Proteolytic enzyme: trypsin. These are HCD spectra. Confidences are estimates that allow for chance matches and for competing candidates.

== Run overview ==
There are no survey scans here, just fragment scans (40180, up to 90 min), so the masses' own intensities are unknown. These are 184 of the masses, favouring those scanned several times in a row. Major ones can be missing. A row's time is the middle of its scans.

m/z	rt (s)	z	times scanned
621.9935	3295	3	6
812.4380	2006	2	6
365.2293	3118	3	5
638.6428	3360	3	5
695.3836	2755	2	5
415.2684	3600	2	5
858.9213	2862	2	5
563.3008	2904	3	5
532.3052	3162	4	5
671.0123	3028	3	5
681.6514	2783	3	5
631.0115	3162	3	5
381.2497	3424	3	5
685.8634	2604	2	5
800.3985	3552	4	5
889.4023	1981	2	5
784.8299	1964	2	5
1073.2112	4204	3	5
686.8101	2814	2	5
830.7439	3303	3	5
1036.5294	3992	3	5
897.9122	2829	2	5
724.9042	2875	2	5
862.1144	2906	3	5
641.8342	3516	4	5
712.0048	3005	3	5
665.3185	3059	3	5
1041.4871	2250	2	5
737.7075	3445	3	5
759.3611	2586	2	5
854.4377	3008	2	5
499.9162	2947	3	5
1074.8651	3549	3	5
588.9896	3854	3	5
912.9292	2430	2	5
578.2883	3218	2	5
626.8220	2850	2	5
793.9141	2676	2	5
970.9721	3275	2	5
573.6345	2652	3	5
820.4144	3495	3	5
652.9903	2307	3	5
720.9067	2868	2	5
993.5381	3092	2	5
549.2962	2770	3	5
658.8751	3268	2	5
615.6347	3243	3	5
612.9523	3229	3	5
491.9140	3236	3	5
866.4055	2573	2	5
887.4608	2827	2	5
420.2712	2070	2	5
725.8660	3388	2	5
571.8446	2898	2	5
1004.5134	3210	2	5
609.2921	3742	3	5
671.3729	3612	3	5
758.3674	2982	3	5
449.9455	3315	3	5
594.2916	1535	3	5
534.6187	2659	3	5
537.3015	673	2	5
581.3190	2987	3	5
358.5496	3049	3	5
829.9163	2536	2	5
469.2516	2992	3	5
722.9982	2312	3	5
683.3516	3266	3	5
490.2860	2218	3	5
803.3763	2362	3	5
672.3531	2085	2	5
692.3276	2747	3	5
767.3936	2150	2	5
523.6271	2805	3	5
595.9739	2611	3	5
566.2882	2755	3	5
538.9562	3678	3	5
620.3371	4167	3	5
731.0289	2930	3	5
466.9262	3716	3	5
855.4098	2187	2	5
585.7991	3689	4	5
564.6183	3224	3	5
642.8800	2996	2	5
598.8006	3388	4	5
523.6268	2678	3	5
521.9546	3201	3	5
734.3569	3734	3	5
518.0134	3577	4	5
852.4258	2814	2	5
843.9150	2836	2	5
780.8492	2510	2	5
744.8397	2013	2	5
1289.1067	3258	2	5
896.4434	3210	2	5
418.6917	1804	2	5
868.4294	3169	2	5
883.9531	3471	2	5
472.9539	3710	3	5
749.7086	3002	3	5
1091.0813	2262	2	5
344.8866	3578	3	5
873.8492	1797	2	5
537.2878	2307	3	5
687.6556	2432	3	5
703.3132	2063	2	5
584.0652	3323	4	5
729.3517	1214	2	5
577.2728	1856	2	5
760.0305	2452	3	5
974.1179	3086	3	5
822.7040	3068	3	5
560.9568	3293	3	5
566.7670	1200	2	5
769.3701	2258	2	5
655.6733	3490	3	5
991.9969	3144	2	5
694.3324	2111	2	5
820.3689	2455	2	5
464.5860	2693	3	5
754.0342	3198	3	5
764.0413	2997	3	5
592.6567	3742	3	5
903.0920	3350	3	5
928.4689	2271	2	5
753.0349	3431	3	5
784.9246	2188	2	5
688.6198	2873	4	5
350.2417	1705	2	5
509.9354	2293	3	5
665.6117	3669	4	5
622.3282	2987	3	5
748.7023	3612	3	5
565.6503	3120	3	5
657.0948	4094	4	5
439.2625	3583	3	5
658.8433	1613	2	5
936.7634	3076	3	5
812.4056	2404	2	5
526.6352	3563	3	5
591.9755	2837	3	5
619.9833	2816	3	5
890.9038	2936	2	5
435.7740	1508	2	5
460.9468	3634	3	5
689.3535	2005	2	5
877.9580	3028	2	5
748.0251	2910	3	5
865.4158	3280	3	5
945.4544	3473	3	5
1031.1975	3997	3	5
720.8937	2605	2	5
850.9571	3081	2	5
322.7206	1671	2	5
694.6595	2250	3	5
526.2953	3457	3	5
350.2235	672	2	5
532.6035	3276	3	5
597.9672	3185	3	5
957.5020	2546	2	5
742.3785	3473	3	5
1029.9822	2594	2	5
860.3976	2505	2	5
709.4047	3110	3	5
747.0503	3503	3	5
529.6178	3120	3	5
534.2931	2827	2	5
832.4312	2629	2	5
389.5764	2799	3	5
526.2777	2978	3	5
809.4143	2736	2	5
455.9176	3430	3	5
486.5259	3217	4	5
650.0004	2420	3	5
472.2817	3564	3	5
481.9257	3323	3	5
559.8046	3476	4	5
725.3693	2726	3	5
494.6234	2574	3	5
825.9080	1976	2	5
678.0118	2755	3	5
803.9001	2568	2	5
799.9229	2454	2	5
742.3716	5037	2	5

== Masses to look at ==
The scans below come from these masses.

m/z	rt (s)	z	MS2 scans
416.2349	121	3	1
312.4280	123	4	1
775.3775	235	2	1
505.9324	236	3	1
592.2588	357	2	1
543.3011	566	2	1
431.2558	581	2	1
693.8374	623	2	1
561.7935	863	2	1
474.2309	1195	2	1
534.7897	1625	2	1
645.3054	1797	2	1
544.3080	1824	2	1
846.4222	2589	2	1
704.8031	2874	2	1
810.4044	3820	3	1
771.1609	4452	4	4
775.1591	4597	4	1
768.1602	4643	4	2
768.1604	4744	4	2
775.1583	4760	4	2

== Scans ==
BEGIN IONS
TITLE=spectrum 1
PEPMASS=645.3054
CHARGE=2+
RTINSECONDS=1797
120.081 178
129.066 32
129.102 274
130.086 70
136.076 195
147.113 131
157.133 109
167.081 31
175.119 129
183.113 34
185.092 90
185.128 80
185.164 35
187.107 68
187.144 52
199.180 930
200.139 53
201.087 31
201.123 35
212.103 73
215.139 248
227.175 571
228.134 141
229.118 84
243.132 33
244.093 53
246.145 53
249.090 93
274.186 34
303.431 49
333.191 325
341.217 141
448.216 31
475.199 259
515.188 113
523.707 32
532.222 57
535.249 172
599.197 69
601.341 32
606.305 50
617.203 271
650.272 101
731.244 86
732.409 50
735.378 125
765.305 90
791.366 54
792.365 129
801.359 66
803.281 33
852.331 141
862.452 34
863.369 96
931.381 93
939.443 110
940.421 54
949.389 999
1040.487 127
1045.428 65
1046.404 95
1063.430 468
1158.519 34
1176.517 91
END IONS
Putative peptide: ILNPSDDSDWK
Match probability: 0.99
Peak identities:
949.389	y8
199.180	a2
227.175	b2
1063.430	y9
333.191	y2
129.102	y1-18
617.203	int PSDDSD
475.199	y8^2
535.249	y4
228.134	int LN
341.217	b3
852.331	y7
147.113	y1
650.272	y5
1046.404	y9-17
931.381	y8-18
1176.517	y10
765.305	y6
185.092	int PS
212.103	int NP
130.086	y1-17
1045.428	y9-18
532.222	y9^2
200.139	int LN-28
1158.519	y10-18
523.707	y9-17^2
448.216	y3
167.081	int PS-18

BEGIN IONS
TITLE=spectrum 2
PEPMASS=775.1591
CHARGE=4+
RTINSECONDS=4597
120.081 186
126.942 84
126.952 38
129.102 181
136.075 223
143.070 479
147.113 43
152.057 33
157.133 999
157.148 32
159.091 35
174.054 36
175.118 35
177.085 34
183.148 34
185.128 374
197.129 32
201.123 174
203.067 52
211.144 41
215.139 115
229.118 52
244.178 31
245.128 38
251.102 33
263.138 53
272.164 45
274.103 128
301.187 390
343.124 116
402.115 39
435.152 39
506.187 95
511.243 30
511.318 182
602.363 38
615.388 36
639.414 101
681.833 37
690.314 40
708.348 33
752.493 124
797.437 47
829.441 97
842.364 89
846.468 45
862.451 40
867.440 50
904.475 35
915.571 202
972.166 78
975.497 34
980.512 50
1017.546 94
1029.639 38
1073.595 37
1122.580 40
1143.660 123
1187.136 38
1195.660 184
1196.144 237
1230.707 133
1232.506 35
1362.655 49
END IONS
Putative peptide: ALSDASYPFIKDIDW[+31.9898]LSDIYLKPLPGK
Match probability: 0.80
Peak identities:
157.133	a2
301.187	y3
185.128	b2
136.075	Y immonium
915.571	y8
120.081	F immonium
1195.660	y20^2
511.318	y5
129.102	y1-18
201.123	int LS
1230.707	y11
274.103	int SDA
752.493	y7
1143.660	y10
639.414	y6
203.067	int SD
229.118	int DI
797.437	y20^3
272.164	b3
147.113	y1
211.144	int PL
690.314	b7-18
1187.136	y20-17^2
245.128	int PF
1073.595	y18^2
904.475	y23^3
159.091	W immonium
183.148	int PL-28
251.102	int SY

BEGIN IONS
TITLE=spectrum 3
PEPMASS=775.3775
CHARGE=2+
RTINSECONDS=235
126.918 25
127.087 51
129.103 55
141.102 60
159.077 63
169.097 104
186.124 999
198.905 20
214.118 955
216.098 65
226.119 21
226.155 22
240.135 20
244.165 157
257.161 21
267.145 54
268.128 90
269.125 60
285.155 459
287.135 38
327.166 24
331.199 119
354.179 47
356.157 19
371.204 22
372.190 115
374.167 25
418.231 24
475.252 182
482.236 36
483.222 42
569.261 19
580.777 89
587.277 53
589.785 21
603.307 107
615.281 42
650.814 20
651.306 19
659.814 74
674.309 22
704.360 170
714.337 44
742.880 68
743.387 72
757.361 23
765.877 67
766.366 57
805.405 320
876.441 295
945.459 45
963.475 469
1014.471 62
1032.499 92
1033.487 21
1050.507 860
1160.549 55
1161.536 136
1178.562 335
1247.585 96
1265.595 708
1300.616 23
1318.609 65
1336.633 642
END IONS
Putative peptide: NVASQSSATTQGSSPK
Match probability: 0.99
Peak identities:
186.124	a2
214.118	b2
1050.507	y11
1265.595	y13
1336.633	y14
963.475	y10
285.155	b3
1178.562	y12
805.405	y8
876.441	y9
475.252	y5
704.360	y7
244.165	y2
1161.536	y12-17
331.199	y3
372.190	b4
603.307	y6
1247.585	y13-18
1032.499	y11-18
268.128	b3-17
580.777	y12-18^2
659.814	y14-18^2
216.098	int SQ
159.077	int AS
269.125	int ASQ-18
766.366	precursor-18^2
129.103	y1-18
1160.549	y12-18
267.145	b3-18
587.277	b6
354.179	b4-18
945.459	y10-18
483.222	b5-17
287.135	int ASQ
482.236	y10^2
374.167	int ASQS
418.231	y4
674.309	b7
226.155	y2-18
257.161	a3
589.785	y12^2
1033.487	y11-17

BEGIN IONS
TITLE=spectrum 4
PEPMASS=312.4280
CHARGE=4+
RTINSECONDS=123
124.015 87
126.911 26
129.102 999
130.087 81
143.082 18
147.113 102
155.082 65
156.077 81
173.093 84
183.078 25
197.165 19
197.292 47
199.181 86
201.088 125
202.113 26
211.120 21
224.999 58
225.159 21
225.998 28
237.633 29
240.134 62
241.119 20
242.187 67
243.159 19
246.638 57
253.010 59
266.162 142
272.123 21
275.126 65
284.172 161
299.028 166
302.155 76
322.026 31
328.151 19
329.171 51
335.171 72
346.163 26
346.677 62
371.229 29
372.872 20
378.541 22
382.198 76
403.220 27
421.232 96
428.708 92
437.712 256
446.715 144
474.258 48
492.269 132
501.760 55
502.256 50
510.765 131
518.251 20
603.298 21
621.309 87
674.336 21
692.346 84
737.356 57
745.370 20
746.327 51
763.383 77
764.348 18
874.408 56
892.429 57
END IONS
Putative peptide: LLKEAAEAHHK
Match probability: 0.99
Peak identities:
129.102	y1-18
437.712	y8-18^2
284.172	y2
446.715	y8^2
266.162	y2-18
492.269	y4
510.765	y9^2
201.088	int EA
147.113	y1
421.232	y3
621.309	y5
199.181	a2
692.346	y6
173.093	int EA-28
130.087	y1-17
763.383	y7
382.198	y7^2
302.155	y5-18^2
242.187	int LK
275.126	int HH
346.677	y6^2
246.638	y4^2
892.429	y8
874.408	y8-18
501.760	y9-18^2
502.256	y9-17^2
474.258	y4-18
371.229	int LKE
403.220	y3-18
346.163	int AHH
183.078	int EA-18
378.541	y10^3
603.298	y5-18
674.336	y6-18
272.123	int EAA
211.120	y3^2
745.370	y7-18
143.082	int AA

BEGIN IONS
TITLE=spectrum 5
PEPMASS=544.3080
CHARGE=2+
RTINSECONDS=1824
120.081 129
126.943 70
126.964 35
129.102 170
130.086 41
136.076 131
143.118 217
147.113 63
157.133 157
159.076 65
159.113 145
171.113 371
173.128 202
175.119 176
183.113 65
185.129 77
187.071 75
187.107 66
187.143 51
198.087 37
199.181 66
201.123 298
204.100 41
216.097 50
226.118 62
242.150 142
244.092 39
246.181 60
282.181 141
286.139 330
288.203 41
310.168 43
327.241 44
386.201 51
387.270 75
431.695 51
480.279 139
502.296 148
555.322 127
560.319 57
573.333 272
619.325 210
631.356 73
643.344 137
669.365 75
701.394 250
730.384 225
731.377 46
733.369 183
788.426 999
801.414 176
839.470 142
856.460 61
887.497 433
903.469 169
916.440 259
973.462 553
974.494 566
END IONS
Putative peptide: LSVSQADVLR
Match probability: 0.99
Peak identities:
788.426	y7
887.497	y8
286.139	int ADV
201.123	b2
573.333	y5
701.394	y6
173.128	a2
175.119	y1
502.296	y4
282.181	b3-18
555.322	y5-18
387.270	y3
183.113	b2-18
386.201	y7-17^2
288.203	y2

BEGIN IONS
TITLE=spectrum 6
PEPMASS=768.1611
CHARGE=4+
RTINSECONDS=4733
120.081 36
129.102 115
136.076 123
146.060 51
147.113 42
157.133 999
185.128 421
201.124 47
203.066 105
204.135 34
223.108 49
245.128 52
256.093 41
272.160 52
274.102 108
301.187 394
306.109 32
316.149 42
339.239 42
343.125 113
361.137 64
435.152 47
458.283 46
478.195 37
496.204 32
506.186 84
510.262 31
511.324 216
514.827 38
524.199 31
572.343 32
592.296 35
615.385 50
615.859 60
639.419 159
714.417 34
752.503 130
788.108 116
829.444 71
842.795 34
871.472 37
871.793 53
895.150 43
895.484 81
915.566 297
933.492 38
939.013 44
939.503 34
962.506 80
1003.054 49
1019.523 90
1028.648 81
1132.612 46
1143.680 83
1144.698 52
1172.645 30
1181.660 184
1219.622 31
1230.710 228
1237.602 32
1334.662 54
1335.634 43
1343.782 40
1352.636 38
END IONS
Putative peptide: ALSDASYPFIKDIDW[+3.9949]LSDIYLKPLPGK
Match probability: 0.85
Peak identities:
157.133	a2
185.128	b2
301.187	y3
915.566	y8
1230.710	y11
511.324	y5
1181.660	y20^2
639.419	y6
752.503	y7
136.076	Y immonium
788.108	y20^3
129.102	y1-18
274.102	int SDA
203.066	int SD
1143.680	y10
1028.648	y9
895.484	y23^3 M+1
962.506	y25^3
361.137	int SDAS
615.859	y11^2
245.128	int PF
272.160	b3
1003.054	y17^2
201.124	int LS
458.283	y8^2
939.013	y16^2
895.150	y23^3
147.113	y1
339.239	int LKP
316.149	int LSD
256.093	int SDA-18
1343.782	y12
514.827	y9^2
933.492	y24^3
871.472	y22^3
120.081	F immonium
204.135	y2
714.417	int PFIKDI
306.109	int DW[+3.9949]
572.343	y10^2
1172.645	y20-18^2

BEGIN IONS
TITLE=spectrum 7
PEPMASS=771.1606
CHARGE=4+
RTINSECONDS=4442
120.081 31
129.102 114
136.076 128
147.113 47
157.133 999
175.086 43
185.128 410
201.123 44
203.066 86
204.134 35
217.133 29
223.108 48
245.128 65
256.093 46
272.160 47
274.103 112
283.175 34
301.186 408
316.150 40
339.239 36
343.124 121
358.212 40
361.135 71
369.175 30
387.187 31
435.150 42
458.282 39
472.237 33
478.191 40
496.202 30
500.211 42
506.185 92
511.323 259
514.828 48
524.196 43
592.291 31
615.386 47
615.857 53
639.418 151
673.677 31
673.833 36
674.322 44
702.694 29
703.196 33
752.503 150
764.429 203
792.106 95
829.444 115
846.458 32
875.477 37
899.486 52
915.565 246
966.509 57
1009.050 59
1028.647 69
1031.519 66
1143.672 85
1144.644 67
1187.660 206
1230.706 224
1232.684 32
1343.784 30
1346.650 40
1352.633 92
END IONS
Against scan 6, the neutral mass is about 12.00 Da heavier. The peaks in common include that scan's y8, y8^2, y9, y9^2, y10, y11, y11^2 and y12. Moved by the same mass, divided by the ion's charge: scan 6's y17^2 to 1009.050, y20^2 to 1187.660, y20^3 to 792.106, y22^3 to 875.477, y25^3 to 966.509.
Putative peptide: ALSDASYPFIKDIDW[+15.9949]LSDIYLKPLPGK
Match probability: 0.65
Peak identities:
157.133	a2
185.128	b2
301.186	y3
511.323	y5
915.565	y8
1230.706	y11
1187.660	y20^2
764.429	y13-18^2
639.418	y6
752.503	y7
136.076	Y immonium
129.102	y1-18
274.103	int SDA
792.106	y20^3
203.066	int SD
1143.672	y10
361.135	int SDAS
1028.647	y9
245.128	int PF
1009.050	y17^2
966.509	y25^3
615.857	y11^2
514.828	y9^2
272.160	b3
147.113	y1
256.093	int SDA-18
201.123	int LS
316.150	int LSD
358.212	int PFI
458.282	y8^2
875.477	y22^3
339.239	int LKP
204.134	y2
283.175	y3-18
472.237	int KDID
846.458	y21^3
387.187	b4
120.081	F immonium
369.175	b4-18
1343.784	y12
217.133	int PF-28

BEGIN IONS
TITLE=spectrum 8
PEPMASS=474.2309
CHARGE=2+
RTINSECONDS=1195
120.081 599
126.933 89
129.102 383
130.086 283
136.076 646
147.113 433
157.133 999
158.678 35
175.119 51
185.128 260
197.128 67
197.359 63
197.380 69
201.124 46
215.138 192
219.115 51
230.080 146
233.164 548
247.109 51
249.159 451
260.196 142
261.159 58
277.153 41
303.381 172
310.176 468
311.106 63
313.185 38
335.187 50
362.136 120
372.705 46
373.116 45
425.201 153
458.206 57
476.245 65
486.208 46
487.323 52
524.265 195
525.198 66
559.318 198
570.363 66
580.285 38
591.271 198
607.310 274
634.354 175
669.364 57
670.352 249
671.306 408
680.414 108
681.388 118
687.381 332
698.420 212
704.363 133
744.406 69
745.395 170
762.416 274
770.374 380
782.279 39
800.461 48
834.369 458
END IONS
Putative peptide: IYM[+15.9949]VDYK
Match probability: 0.99
Peak identities:
136.076	Y immonium
310.176	y2
834.369	y6
249.159	a2
147.113	y1
671.306	y5
129.102	y1-18
770.374	y6-64
130.086	y1-17
607.310	y5-64
524.265	y4
425.201	y3
362.136	int M[+15.9949]VD
525.198	int YM[+15.9949]VD
277.153	b2

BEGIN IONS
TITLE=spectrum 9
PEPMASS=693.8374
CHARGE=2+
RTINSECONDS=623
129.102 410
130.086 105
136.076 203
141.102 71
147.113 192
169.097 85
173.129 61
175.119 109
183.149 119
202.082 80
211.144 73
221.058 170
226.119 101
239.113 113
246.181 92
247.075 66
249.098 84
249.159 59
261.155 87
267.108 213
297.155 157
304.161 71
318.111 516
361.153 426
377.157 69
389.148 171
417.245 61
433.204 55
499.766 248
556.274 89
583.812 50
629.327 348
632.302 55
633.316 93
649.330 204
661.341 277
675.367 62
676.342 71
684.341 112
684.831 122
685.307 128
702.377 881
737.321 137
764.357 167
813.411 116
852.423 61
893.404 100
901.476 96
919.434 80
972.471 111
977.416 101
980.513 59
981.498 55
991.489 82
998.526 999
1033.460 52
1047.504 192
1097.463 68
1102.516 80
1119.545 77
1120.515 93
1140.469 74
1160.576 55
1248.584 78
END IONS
Putative peptide: M[+31.9898]GPAPAQPGTSNVK
Match probability: 0.85
Peak identities:
998.526	y10
702.377	y7
318.111	b3
361.153	a4
129.102	y1-18
499.766	y10^2
147.113	y1
389.148	b4
221.058	b2
297.155	int PAQ
684.831	precursor-18^2
813.411	y8-17
130.086	y1-17
226.119	int QP
901.476	y9
246.181	y2
556.274	int PGTSNV
169.097	int PA
202.082	int SN
141.102	int PA-28
980.513	y10-18
981.498	y10-17
583.812	y12^2

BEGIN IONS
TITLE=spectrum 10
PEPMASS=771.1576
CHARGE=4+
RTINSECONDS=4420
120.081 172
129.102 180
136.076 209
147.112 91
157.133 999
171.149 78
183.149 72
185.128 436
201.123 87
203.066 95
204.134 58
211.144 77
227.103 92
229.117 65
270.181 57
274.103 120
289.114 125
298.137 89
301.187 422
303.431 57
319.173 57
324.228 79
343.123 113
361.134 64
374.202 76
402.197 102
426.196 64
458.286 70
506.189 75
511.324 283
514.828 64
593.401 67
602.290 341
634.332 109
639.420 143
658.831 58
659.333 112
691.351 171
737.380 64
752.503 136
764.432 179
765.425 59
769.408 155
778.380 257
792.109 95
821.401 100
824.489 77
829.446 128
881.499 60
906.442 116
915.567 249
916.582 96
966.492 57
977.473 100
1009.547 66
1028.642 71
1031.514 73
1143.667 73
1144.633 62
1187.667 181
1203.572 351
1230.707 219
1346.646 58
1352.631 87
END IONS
Compared with scan 6, this peptide measures about 11.99 Da heavier. Recurring here: scan 6's y6, y7, y8, y8^2, y9, y9^2, y10 and y11. Shifted by that mass, divided by the ion's charge: that scan's y20^2 to 1187.667, y20^3 to 792.109, y25^3 to 966.492.
Putative peptide: ALSDASYPFIKDIDW[+15.9949]LSDIYLKPLPGK
Match probability: 0.55
Other contenders: ALSDASYP[+15.9949]FIKDIDWLSDIYLKPLPGK, 0.15
These differ only in where the modification sits.
Peak identities, taking the likeliest candidate:
157.133	a2
185.128	b2
301.187	y3
511.324	y5
915.567	y8
1230.707	y11
136.076	Y immonium
1187.667	y20^2
129.102	y1-18
764.432	y13-18^2
120.081	F immonium
639.420	y6
752.503	y7
274.103	int SDA
792.109	y20^3
203.066	int SD
147.112	y1
201.123	int LS
211.144	int PL
1143.667	y10
183.149	int PL-28
1028.642	y9
458.286	y8^2
229.117	int DI
514.828	y9^2
361.134	int SDAS
204.134	y2
966.492	y25^3

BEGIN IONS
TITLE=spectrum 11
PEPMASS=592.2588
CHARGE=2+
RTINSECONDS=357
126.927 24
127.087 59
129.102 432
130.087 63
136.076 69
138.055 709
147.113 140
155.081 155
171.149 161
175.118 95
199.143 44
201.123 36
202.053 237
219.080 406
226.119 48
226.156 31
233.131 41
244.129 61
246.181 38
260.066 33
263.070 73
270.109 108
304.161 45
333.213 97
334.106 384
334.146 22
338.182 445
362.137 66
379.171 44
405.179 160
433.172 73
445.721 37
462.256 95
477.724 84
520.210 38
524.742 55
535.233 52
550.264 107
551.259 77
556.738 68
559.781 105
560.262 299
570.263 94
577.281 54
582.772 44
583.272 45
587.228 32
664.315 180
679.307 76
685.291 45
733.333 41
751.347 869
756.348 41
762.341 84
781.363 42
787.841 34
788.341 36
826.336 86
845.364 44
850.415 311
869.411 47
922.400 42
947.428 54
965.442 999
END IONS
Putative peptide: AM[+15.9949]DVSSDESVK
Match probability: 0.99
Peak identities:
965.442	y9
751.347	y7
129.102	y1-18
219.080	b2
334.106	b3
850.415	y8
560.262	precursor-64^2
664.315	y6
405.179	a4
155.081	b2-64
147.113	y1
270.109	b3-64
333.213	y3
462.256	y4
263.070	int M[+15.9949]D
433.172	b4
556.738	y10^2
362.137	int M[+15.9949]DV
130.087	y1-17
524.742	y10-64^2
577.281	y5
947.428	y9-18
733.333	y7-18
246.181	y2
520.210	b5

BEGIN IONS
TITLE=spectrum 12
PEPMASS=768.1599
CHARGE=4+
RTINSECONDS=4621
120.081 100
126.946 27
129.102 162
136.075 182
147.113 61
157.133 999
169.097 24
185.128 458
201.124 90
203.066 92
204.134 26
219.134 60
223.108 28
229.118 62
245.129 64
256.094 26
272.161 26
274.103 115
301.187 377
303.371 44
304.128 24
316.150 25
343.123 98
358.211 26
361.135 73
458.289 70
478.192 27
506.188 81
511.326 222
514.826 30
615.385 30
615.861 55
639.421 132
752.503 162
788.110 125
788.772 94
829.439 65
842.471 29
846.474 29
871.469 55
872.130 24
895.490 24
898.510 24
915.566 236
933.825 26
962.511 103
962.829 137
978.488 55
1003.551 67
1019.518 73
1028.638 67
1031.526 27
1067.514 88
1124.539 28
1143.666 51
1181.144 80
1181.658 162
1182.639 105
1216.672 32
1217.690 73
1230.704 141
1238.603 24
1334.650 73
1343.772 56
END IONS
Same precursor as scan 6, but 2 min earlier. The peaks in common include that scan's y10, y11, y11^2, y12, y20^2, y20^3, y22^3 and y25^3.
Putative peptide: ALSDASYPFIKDIDW[+3.9949]LSDIYLKPLPGK
Match probability: 0.80
Peak identities:
157.133	a2
185.128	b2
301.187	y3
915.566	y8
511.326	y5
136.075	Y immonium
752.503	y7
129.102	y1-18
1181.658	y20^2
1230.704	y11
639.421	y6
788.110	y20^3
274.103	int SDA
962.511	y25^3
120.081	F immonium
203.066	int SD
201.124	int LS
361.135	int SDAS
458.289	y8^2
1028.638	y9
245.129	int PF
229.118	int DI
147.113	y1
1343.772	y12
615.861	y11^2
871.469	y22^3
1143.666	y10
514.826	y9^2
842.471	y21^3
272.161	b3
204.134	y2
256.094	int SDA-18
358.211	int PFI
316.150	int LSD

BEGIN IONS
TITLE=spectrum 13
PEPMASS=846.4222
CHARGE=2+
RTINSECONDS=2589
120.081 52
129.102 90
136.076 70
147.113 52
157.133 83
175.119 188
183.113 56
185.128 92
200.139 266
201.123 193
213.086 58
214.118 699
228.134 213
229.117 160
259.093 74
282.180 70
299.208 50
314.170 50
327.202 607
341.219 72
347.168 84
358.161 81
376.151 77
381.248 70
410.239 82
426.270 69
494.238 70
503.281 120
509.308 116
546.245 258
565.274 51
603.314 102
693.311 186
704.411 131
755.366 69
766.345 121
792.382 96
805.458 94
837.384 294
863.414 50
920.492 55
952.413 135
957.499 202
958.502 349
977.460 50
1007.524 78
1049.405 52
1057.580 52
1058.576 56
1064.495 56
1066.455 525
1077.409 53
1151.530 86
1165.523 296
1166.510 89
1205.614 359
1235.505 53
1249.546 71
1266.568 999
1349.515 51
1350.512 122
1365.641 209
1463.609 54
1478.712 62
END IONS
Putative peptide: VNLVTVNDASNAFGDR
Match probability: 0.99
Peak identities:
1266.568	y12
214.118	b2
327.202	b3
1066.455	y10
1165.523	y11
837.384	y8
200.139	int NL-28
228.134	int NL
1365.641	y13
201.123	int VT
175.119	y1
952.413	y9
766.345	y7
509.308	b5-18
347.168	y3
1249.546	y12-17
494.238	y4
426.270	b4
1478.712	y14
183.113	int VT-18
120.081	F immonium
565.274	y5
299.208	a3
Looks chimeric with: AIELDSSNAVFPC[+57.0215]NR, charge 2, m/z 846.91; its peaks: b2 185.128, b3 314.170, y4 546.245, y5 693.311, y6 792.382, y7 863.414, y8 977.460, y9 1064.495, y10 1151.530

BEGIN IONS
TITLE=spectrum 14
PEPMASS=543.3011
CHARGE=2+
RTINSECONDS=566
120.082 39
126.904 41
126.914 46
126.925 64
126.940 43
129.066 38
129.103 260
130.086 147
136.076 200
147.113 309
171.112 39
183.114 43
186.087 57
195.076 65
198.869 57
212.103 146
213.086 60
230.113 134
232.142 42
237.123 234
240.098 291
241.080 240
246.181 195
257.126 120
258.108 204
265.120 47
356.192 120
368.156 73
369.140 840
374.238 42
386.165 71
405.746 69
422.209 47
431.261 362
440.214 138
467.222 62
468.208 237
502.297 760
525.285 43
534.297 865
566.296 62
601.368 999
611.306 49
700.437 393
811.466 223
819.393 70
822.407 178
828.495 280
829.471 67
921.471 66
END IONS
Putative peptide: QEQVVAGQVK
Match probability: 0.99
Peak identities:
601.368	y6
534.297	precursor-18^2
369.140	b3-17
502.297	y5
700.437	y7
431.261	y4
147.113	y1
240.098	b2-18
828.495	y8
129.103	y1-18
241.080	b2-17
468.208	b4-17
811.466	y8-17
258.108	b2
246.181	y2
822.407	b8-18
130.086	y1-17
230.113	a2
257.126	int AGQ
356.192	int VAGQ
368.156	b3-18
386.165	b3
921.471	b9-18
566.296	b5-18
467.222	b4-18
186.087	int GQ
374.238	y3
171.112	int VA
129.066	int AG

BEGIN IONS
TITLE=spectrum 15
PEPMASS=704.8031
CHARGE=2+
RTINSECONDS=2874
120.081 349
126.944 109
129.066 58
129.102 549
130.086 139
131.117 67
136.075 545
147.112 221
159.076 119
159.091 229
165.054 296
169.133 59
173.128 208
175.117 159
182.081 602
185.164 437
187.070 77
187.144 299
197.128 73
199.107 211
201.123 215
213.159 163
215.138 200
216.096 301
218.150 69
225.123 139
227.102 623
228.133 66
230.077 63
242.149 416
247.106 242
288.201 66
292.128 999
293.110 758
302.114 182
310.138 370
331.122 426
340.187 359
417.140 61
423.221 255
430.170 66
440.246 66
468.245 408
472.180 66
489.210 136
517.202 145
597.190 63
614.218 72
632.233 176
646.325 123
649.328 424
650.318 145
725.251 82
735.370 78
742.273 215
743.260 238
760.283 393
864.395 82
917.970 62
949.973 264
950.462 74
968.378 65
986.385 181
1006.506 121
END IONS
Putative peptide: TNDWDQPEIQY
Match probability: 0.99
Peak identities:
292.128	y2-18
293.110	y2-17
182.081	y1
136.075	Y immonium
331.122	b3
649.328	y5
468.245	int QPEI
760.283	b6
310.138	y2
340.187	int PEI
216.096	b2
423.221	y3
743.260	b6-17
159.091	W immonium
742.273	b6-18
986.385	b8
632.233	b5
517.202	b4
489.210	a4
614.218	b5-18
430.170	int WDQ
968.378	b8-18
417.140	int DWD

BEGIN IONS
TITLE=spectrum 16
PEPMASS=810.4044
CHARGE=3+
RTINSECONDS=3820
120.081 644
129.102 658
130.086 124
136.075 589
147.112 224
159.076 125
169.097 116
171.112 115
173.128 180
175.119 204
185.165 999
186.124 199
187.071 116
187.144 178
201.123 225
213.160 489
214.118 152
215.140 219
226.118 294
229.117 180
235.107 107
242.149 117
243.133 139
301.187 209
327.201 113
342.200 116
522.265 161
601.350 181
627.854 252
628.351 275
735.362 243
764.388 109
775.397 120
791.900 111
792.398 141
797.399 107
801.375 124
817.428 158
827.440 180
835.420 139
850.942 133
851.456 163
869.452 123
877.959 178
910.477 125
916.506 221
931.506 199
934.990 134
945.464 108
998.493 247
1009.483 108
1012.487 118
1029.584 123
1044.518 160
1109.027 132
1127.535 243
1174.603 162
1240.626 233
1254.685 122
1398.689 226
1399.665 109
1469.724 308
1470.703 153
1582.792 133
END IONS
Putative peptide: VIEADM[+15.9949]TAIASALEYAYKGDGPK
Match probability: 0.99
Peak identities:
185.165	a2
129.102	y1-18
136.075	Y immonium
213.160	b2
1469.724	y14
998.493	y9
1127.535	y10
735.362	y14^2
1240.626	y11
1398.689	y13
147.112	y1
215.140	int IE-28
301.187	y3
186.124	int KG
827.440	y16^2
877.959	y17^2
1044.518	y20^2
817.428	y8-18
792.398	y15^2 M+1
243.133	int IE
835.420	y8
1582.792	y15
1109.027	y21^2
159.076	int AS
130.086	y1-17
869.452	y17-17^2
342.200	b3
187.071	int AD
791.900	y15^2
764.388	y7
235.107	int YA

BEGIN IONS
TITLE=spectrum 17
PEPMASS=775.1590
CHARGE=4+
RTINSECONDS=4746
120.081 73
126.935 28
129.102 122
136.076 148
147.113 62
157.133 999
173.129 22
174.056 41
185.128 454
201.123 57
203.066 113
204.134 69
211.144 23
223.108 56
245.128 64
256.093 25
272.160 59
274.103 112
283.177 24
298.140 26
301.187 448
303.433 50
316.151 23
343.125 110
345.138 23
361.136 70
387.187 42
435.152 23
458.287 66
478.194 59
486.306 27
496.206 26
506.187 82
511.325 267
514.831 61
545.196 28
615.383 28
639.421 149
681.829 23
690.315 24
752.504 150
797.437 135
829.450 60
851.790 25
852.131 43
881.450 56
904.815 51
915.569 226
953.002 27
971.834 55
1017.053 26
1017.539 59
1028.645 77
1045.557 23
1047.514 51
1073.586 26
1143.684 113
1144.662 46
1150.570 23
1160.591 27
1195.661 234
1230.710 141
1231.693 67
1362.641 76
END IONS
Relative to scan 6, this peptide measures about 27.99 Da heavier. Recurring here: that scan's y6, y7, y8, y8^2, y9, y9^2, y10 and y11. Shifted by that mass, divided by the ion's charge: that scan's y16^2 to 953.002, y17^2 to 1017.053, y20^2 to 1195.661, y20^3 to 797.437, y25^3 to 971.834.
Putative peptide: ALSDASYPFIKDIDW[+31.9898]LSDIYLKPLPGK
Match probability: 0.80
Peak identities:
157.133	a2
185.128	b2
301.187	y3
511.325	y5
1195.661	y20^2
915.569	y8
752.504	y7
639.421	y6
136.076	Y immonium
1230.710	y11
797.437	y20^3
129.102	y1-18
1143.684	y10
203.066	int SD
274.103	int SDA
1028.645	y9
120.081	F immonium
361.136	int SDAS
204.134	y2
458.287	y8^2
245.128	int PF
147.113	y1
514.831	y9^2
272.160	b3
201.123	int LS
971.834	y25^3
1047.514	b10-18
852.131	y21^3 M+1
387.187	b4
953.002	y16^2
486.306	int PFIK
1017.053	y17^2
1073.586	y18^2
298.140	int LSD-18
256.093	int SDA-18
851.790	y21^3
283.177	y3-18
690.315	b7-18
211.144	int PL
316.151	int LSD
173.129	int LS-28

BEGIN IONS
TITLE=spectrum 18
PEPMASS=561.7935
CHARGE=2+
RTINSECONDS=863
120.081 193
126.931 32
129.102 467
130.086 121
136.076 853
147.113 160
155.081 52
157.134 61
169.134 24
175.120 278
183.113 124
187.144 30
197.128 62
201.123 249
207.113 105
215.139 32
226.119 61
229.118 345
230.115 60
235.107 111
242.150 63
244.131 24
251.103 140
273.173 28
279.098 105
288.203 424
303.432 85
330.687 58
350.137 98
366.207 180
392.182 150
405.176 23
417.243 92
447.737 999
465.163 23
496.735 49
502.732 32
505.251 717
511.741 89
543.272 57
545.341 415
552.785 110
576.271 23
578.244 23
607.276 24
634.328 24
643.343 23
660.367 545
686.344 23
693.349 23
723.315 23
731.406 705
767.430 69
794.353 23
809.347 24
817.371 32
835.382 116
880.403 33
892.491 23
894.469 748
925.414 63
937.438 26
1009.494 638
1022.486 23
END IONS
Putative peptide: IDYADKELR
Match probability: 0.99
Peak identities:
447.737	y7^2
136.076	Y immonium
894.469	y7
505.251	y8^2
731.406	y6
1009.494	y8
660.367	y5
288.203	y2
545.341	y4
229.118	b2
175.120	y1
201.123	a2
366.207	y6^2
392.182	b3
251.103	int DY-28
835.382	b7
235.107	int YA
552.785	precursor-18^2
207.113	int YA-28
279.098	int DY
350.137	int DYA
417.243	y3
330.687	y5^2
496.735	y8-17^2
817.371	b7-18
273.173	y4^2
244.131	int DK
578.244	b5
465.163	int DYAD
643.343	y5-17

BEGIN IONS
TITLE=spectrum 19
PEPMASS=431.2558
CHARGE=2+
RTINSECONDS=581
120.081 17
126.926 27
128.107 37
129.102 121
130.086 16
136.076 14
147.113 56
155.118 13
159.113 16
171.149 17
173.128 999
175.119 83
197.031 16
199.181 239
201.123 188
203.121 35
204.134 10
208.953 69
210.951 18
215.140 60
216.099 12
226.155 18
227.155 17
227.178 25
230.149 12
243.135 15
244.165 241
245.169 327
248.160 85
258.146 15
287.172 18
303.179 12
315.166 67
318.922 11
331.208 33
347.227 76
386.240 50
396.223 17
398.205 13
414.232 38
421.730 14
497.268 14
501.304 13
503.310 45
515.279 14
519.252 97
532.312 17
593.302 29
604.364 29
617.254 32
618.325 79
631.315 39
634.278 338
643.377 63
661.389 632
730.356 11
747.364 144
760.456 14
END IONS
Putative peptide: TVGTGVVTK
Match probability: 0.99
Peak identities:
173.128	a2
661.389	y7
201.123	b2
129.102	y1-18
248.160	y2
347.227	y3
315.166	int VGTG
643.377	y7-18
215.140	y4-17^2
147.113	y1
503.310	y5
604.364	y6
130.086	y1-17
258.146	b3
497.268	b6-18
760.456	y8
515.279	b6
398.205	b5-18
230.149	a3
216.099	int GTG

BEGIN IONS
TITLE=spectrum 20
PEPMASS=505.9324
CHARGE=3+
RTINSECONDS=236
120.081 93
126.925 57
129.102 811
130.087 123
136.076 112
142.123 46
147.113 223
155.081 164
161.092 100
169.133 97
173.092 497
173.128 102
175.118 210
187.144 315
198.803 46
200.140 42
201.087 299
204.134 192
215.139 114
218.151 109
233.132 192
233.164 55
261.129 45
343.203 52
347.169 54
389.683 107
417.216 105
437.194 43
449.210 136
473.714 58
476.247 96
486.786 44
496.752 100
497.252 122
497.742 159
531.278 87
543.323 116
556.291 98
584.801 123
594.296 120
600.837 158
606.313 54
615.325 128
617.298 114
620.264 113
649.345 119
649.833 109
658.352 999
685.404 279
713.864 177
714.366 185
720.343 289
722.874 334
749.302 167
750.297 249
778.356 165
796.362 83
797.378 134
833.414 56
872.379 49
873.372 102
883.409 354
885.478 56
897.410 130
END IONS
Putative peptide: AEDDLQRDKVQAK
Match probability: 0.98
Peak identities:
658.352	y11^2
129.102	y1-18
173.092	a2
722.874	y12^2
201.087	b2
147.113	y1
714.366	y12-17^2
713.864	y12-18^2
600.837	y10^2
130.087	y1-17
649.345	y11-18^2
543.323	y9^2
218.151	y2
486.786	y8^2
200.140	y2-18

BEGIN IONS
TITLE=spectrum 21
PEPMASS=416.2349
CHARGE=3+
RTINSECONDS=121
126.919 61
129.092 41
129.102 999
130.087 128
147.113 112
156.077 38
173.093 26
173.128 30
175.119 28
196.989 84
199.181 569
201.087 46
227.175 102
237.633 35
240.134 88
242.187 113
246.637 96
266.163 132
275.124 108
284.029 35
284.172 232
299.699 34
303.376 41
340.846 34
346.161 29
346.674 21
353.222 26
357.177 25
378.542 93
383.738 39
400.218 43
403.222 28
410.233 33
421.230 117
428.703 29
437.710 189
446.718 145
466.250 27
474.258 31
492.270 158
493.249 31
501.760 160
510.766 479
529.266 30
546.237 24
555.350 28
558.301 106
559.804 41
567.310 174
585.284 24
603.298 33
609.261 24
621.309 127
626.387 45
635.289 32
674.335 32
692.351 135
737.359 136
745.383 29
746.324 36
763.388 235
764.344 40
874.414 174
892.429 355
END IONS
Same neutral mass as scan 4, at another charge and at about the same time. Recurring here: that scan's y5, y6, y6^2, y7, y8, y8^2, y9^2 and y10^3.
Putative peptide: LLKEAAEAHHK
Match probability: 0.99
Peak identities:
129.102	y1-18
199.181	a2
510.766	y9^2
892.429	y8
763.388	y7
284.172	y2
437.710	y8-18^2
567.310	y10^2
874.414	y8-18
501.760	y9-18^2
492.270	y4
446.718	y8^2
692.351	y6
266.163	y2-18
130.087	y1-17
621.309	y5
421.230	y3
242.187	int LK
147.113	y1
275.124	int HH
558.301	y10-18^2
227.175	b2
246.637	y4^2
378.542	y10^3
201.087	int EA
626.387	b6
400.218	int KEAA
340.846	y9^3
410.233	precursor-18^3
603.298	y5-18
674.335	y6-18
474.258	y4-18
745.383	y7-18
346.161	int AHH
555.350	b5
403.222	y3-18
173.093	int EA-28
346.674	y6^2

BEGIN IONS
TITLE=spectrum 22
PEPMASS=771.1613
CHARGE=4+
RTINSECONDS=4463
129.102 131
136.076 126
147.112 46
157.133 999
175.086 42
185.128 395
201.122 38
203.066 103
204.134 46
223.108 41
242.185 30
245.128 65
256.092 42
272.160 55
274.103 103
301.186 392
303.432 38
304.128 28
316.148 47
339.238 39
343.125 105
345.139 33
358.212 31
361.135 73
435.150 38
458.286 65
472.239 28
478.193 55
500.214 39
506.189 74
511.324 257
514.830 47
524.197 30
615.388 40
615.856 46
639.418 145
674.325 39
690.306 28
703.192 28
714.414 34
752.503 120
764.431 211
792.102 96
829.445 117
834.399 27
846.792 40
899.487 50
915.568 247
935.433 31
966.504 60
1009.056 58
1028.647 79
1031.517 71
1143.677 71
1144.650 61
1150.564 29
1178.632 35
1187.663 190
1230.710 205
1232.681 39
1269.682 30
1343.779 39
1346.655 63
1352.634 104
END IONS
Against scan 6, this peptide measures about 12.00 Da heavier. The peaks in common include scan 6's y8, y8^2, y9, y9^2, y10, y11, y11^2 and y12. Shifted by that mass, divided by the ion's charge: scan 6's y17^2 to 1009.056, y20^2 to 1187.663, y20^3 to 792.102, y25^3 to 966.504.
Putative peptide: ALSDASYPFIKDIDW[+15.9949]LSDIYLKPLPGK
Match probability: 0.65
Peak identities:
157.133	a2
185.128	b2
301.186	y3
511.324	y5
915.568	y8
764.431	y13-18^2
1230.710	y11
1187.663	y20^2
639.418	y6
129.102	y1-18
136.076	Y immonium
752.503	y7
274.103	int SDA
203.066	int SD
792.102	y20^3
1028.647	y9
361.135	int SDAS
1143.677	y10
245.128	int PF
458.286	y8^2
966.504	y25^3
1009.056	y17^2
272.160	b3
514.830	y9^2
316.148	int LSD
204.134	y2
147.112	y1
615.856	y11^2
256.092	int SDA-18
339.238	int LKP
1343.779	y12
201.122	int LS
714.414	int PFIKDI
358.212	int PFI
242.185	int IK
690.306	b7-18
472.239	int KDID

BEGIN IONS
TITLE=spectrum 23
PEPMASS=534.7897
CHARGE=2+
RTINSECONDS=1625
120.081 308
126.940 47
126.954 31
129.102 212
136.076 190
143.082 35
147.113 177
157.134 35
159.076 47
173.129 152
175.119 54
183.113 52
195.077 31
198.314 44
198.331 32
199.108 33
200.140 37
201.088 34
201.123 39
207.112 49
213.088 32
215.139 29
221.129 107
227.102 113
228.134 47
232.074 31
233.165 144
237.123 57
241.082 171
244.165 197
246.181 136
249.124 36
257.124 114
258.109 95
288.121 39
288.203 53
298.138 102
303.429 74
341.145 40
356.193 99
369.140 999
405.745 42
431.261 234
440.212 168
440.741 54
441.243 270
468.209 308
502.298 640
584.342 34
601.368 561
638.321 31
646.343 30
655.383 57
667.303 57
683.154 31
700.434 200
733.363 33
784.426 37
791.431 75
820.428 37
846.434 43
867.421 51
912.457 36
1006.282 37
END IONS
Relative to scan 14, the neutral mass is about 17.02 Da lighter. Recurring here: scan 14's y1, y2, y4, y5, y6 and y7. Moved by the same mass: scan 14's b2 to 241.082, b3 to 369.140.
Putative peptide: [-17.0265]-QEQVVAGQVK
Match probability: 0.99
Peak identities:
369.140	b3
502.298	y5
601.368	y6
468.209	b4
431.261	y4
129.102	y1-18
700.434	y7
147.113	y1
241.082	b2
440.212	a4
246.181	y2
257.124	int AGQ
356.193	int VAGQ
258.109	int EQ
228.134	int QV
341.145	a3
200.140	int QV-28
584.342	y6-17
213.088	a2
638.321	b6

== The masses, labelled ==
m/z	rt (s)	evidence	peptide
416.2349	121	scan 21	LLKEAAEAHHK
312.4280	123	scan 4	LLKEAAEAHHK
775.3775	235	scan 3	NVASQSSATTQGSSPK
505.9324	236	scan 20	AEDDLQRDKVQAK
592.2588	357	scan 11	AM[+15.9949]DVSSDESVK
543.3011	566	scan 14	QEQVVAGQVK
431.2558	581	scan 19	TVGTGVVTK
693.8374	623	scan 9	M[+31.9898]GPAPAQPGTSNVK
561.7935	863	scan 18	IDYADKELR
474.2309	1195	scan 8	IYM[+15.9949]VDYK
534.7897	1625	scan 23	[-17.0265]-QEQVVAGQVK
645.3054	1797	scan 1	ILNPSDDSDWK
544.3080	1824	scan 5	LSVSQADVLR
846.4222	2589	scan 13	VNLVTVNDASNAFGDR
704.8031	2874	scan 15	TNDWDQPEIQY
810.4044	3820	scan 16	VIEADM[+15.9949]TAIASALEYAYKGDGPK
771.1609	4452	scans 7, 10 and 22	ALSDASYPFIKDIDW[+15.9949]LSDIYLKPLPGK (uncertain)
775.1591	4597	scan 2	ALSDASYPFIKDIDW[+31.9898]LSDIYLKPLPGK (uncertain)
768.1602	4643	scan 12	ALSDASYPFIKDIDW[+3.9949]LSDIYLKPLPGK (uncertain)
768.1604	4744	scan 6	ALSDASYPFIKDIDW[+3.9949]LSDIYLKPLPGK
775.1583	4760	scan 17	ALSDASYPFIKDIDW[+31.9898]LSDIYLKPLPGK (uncertain)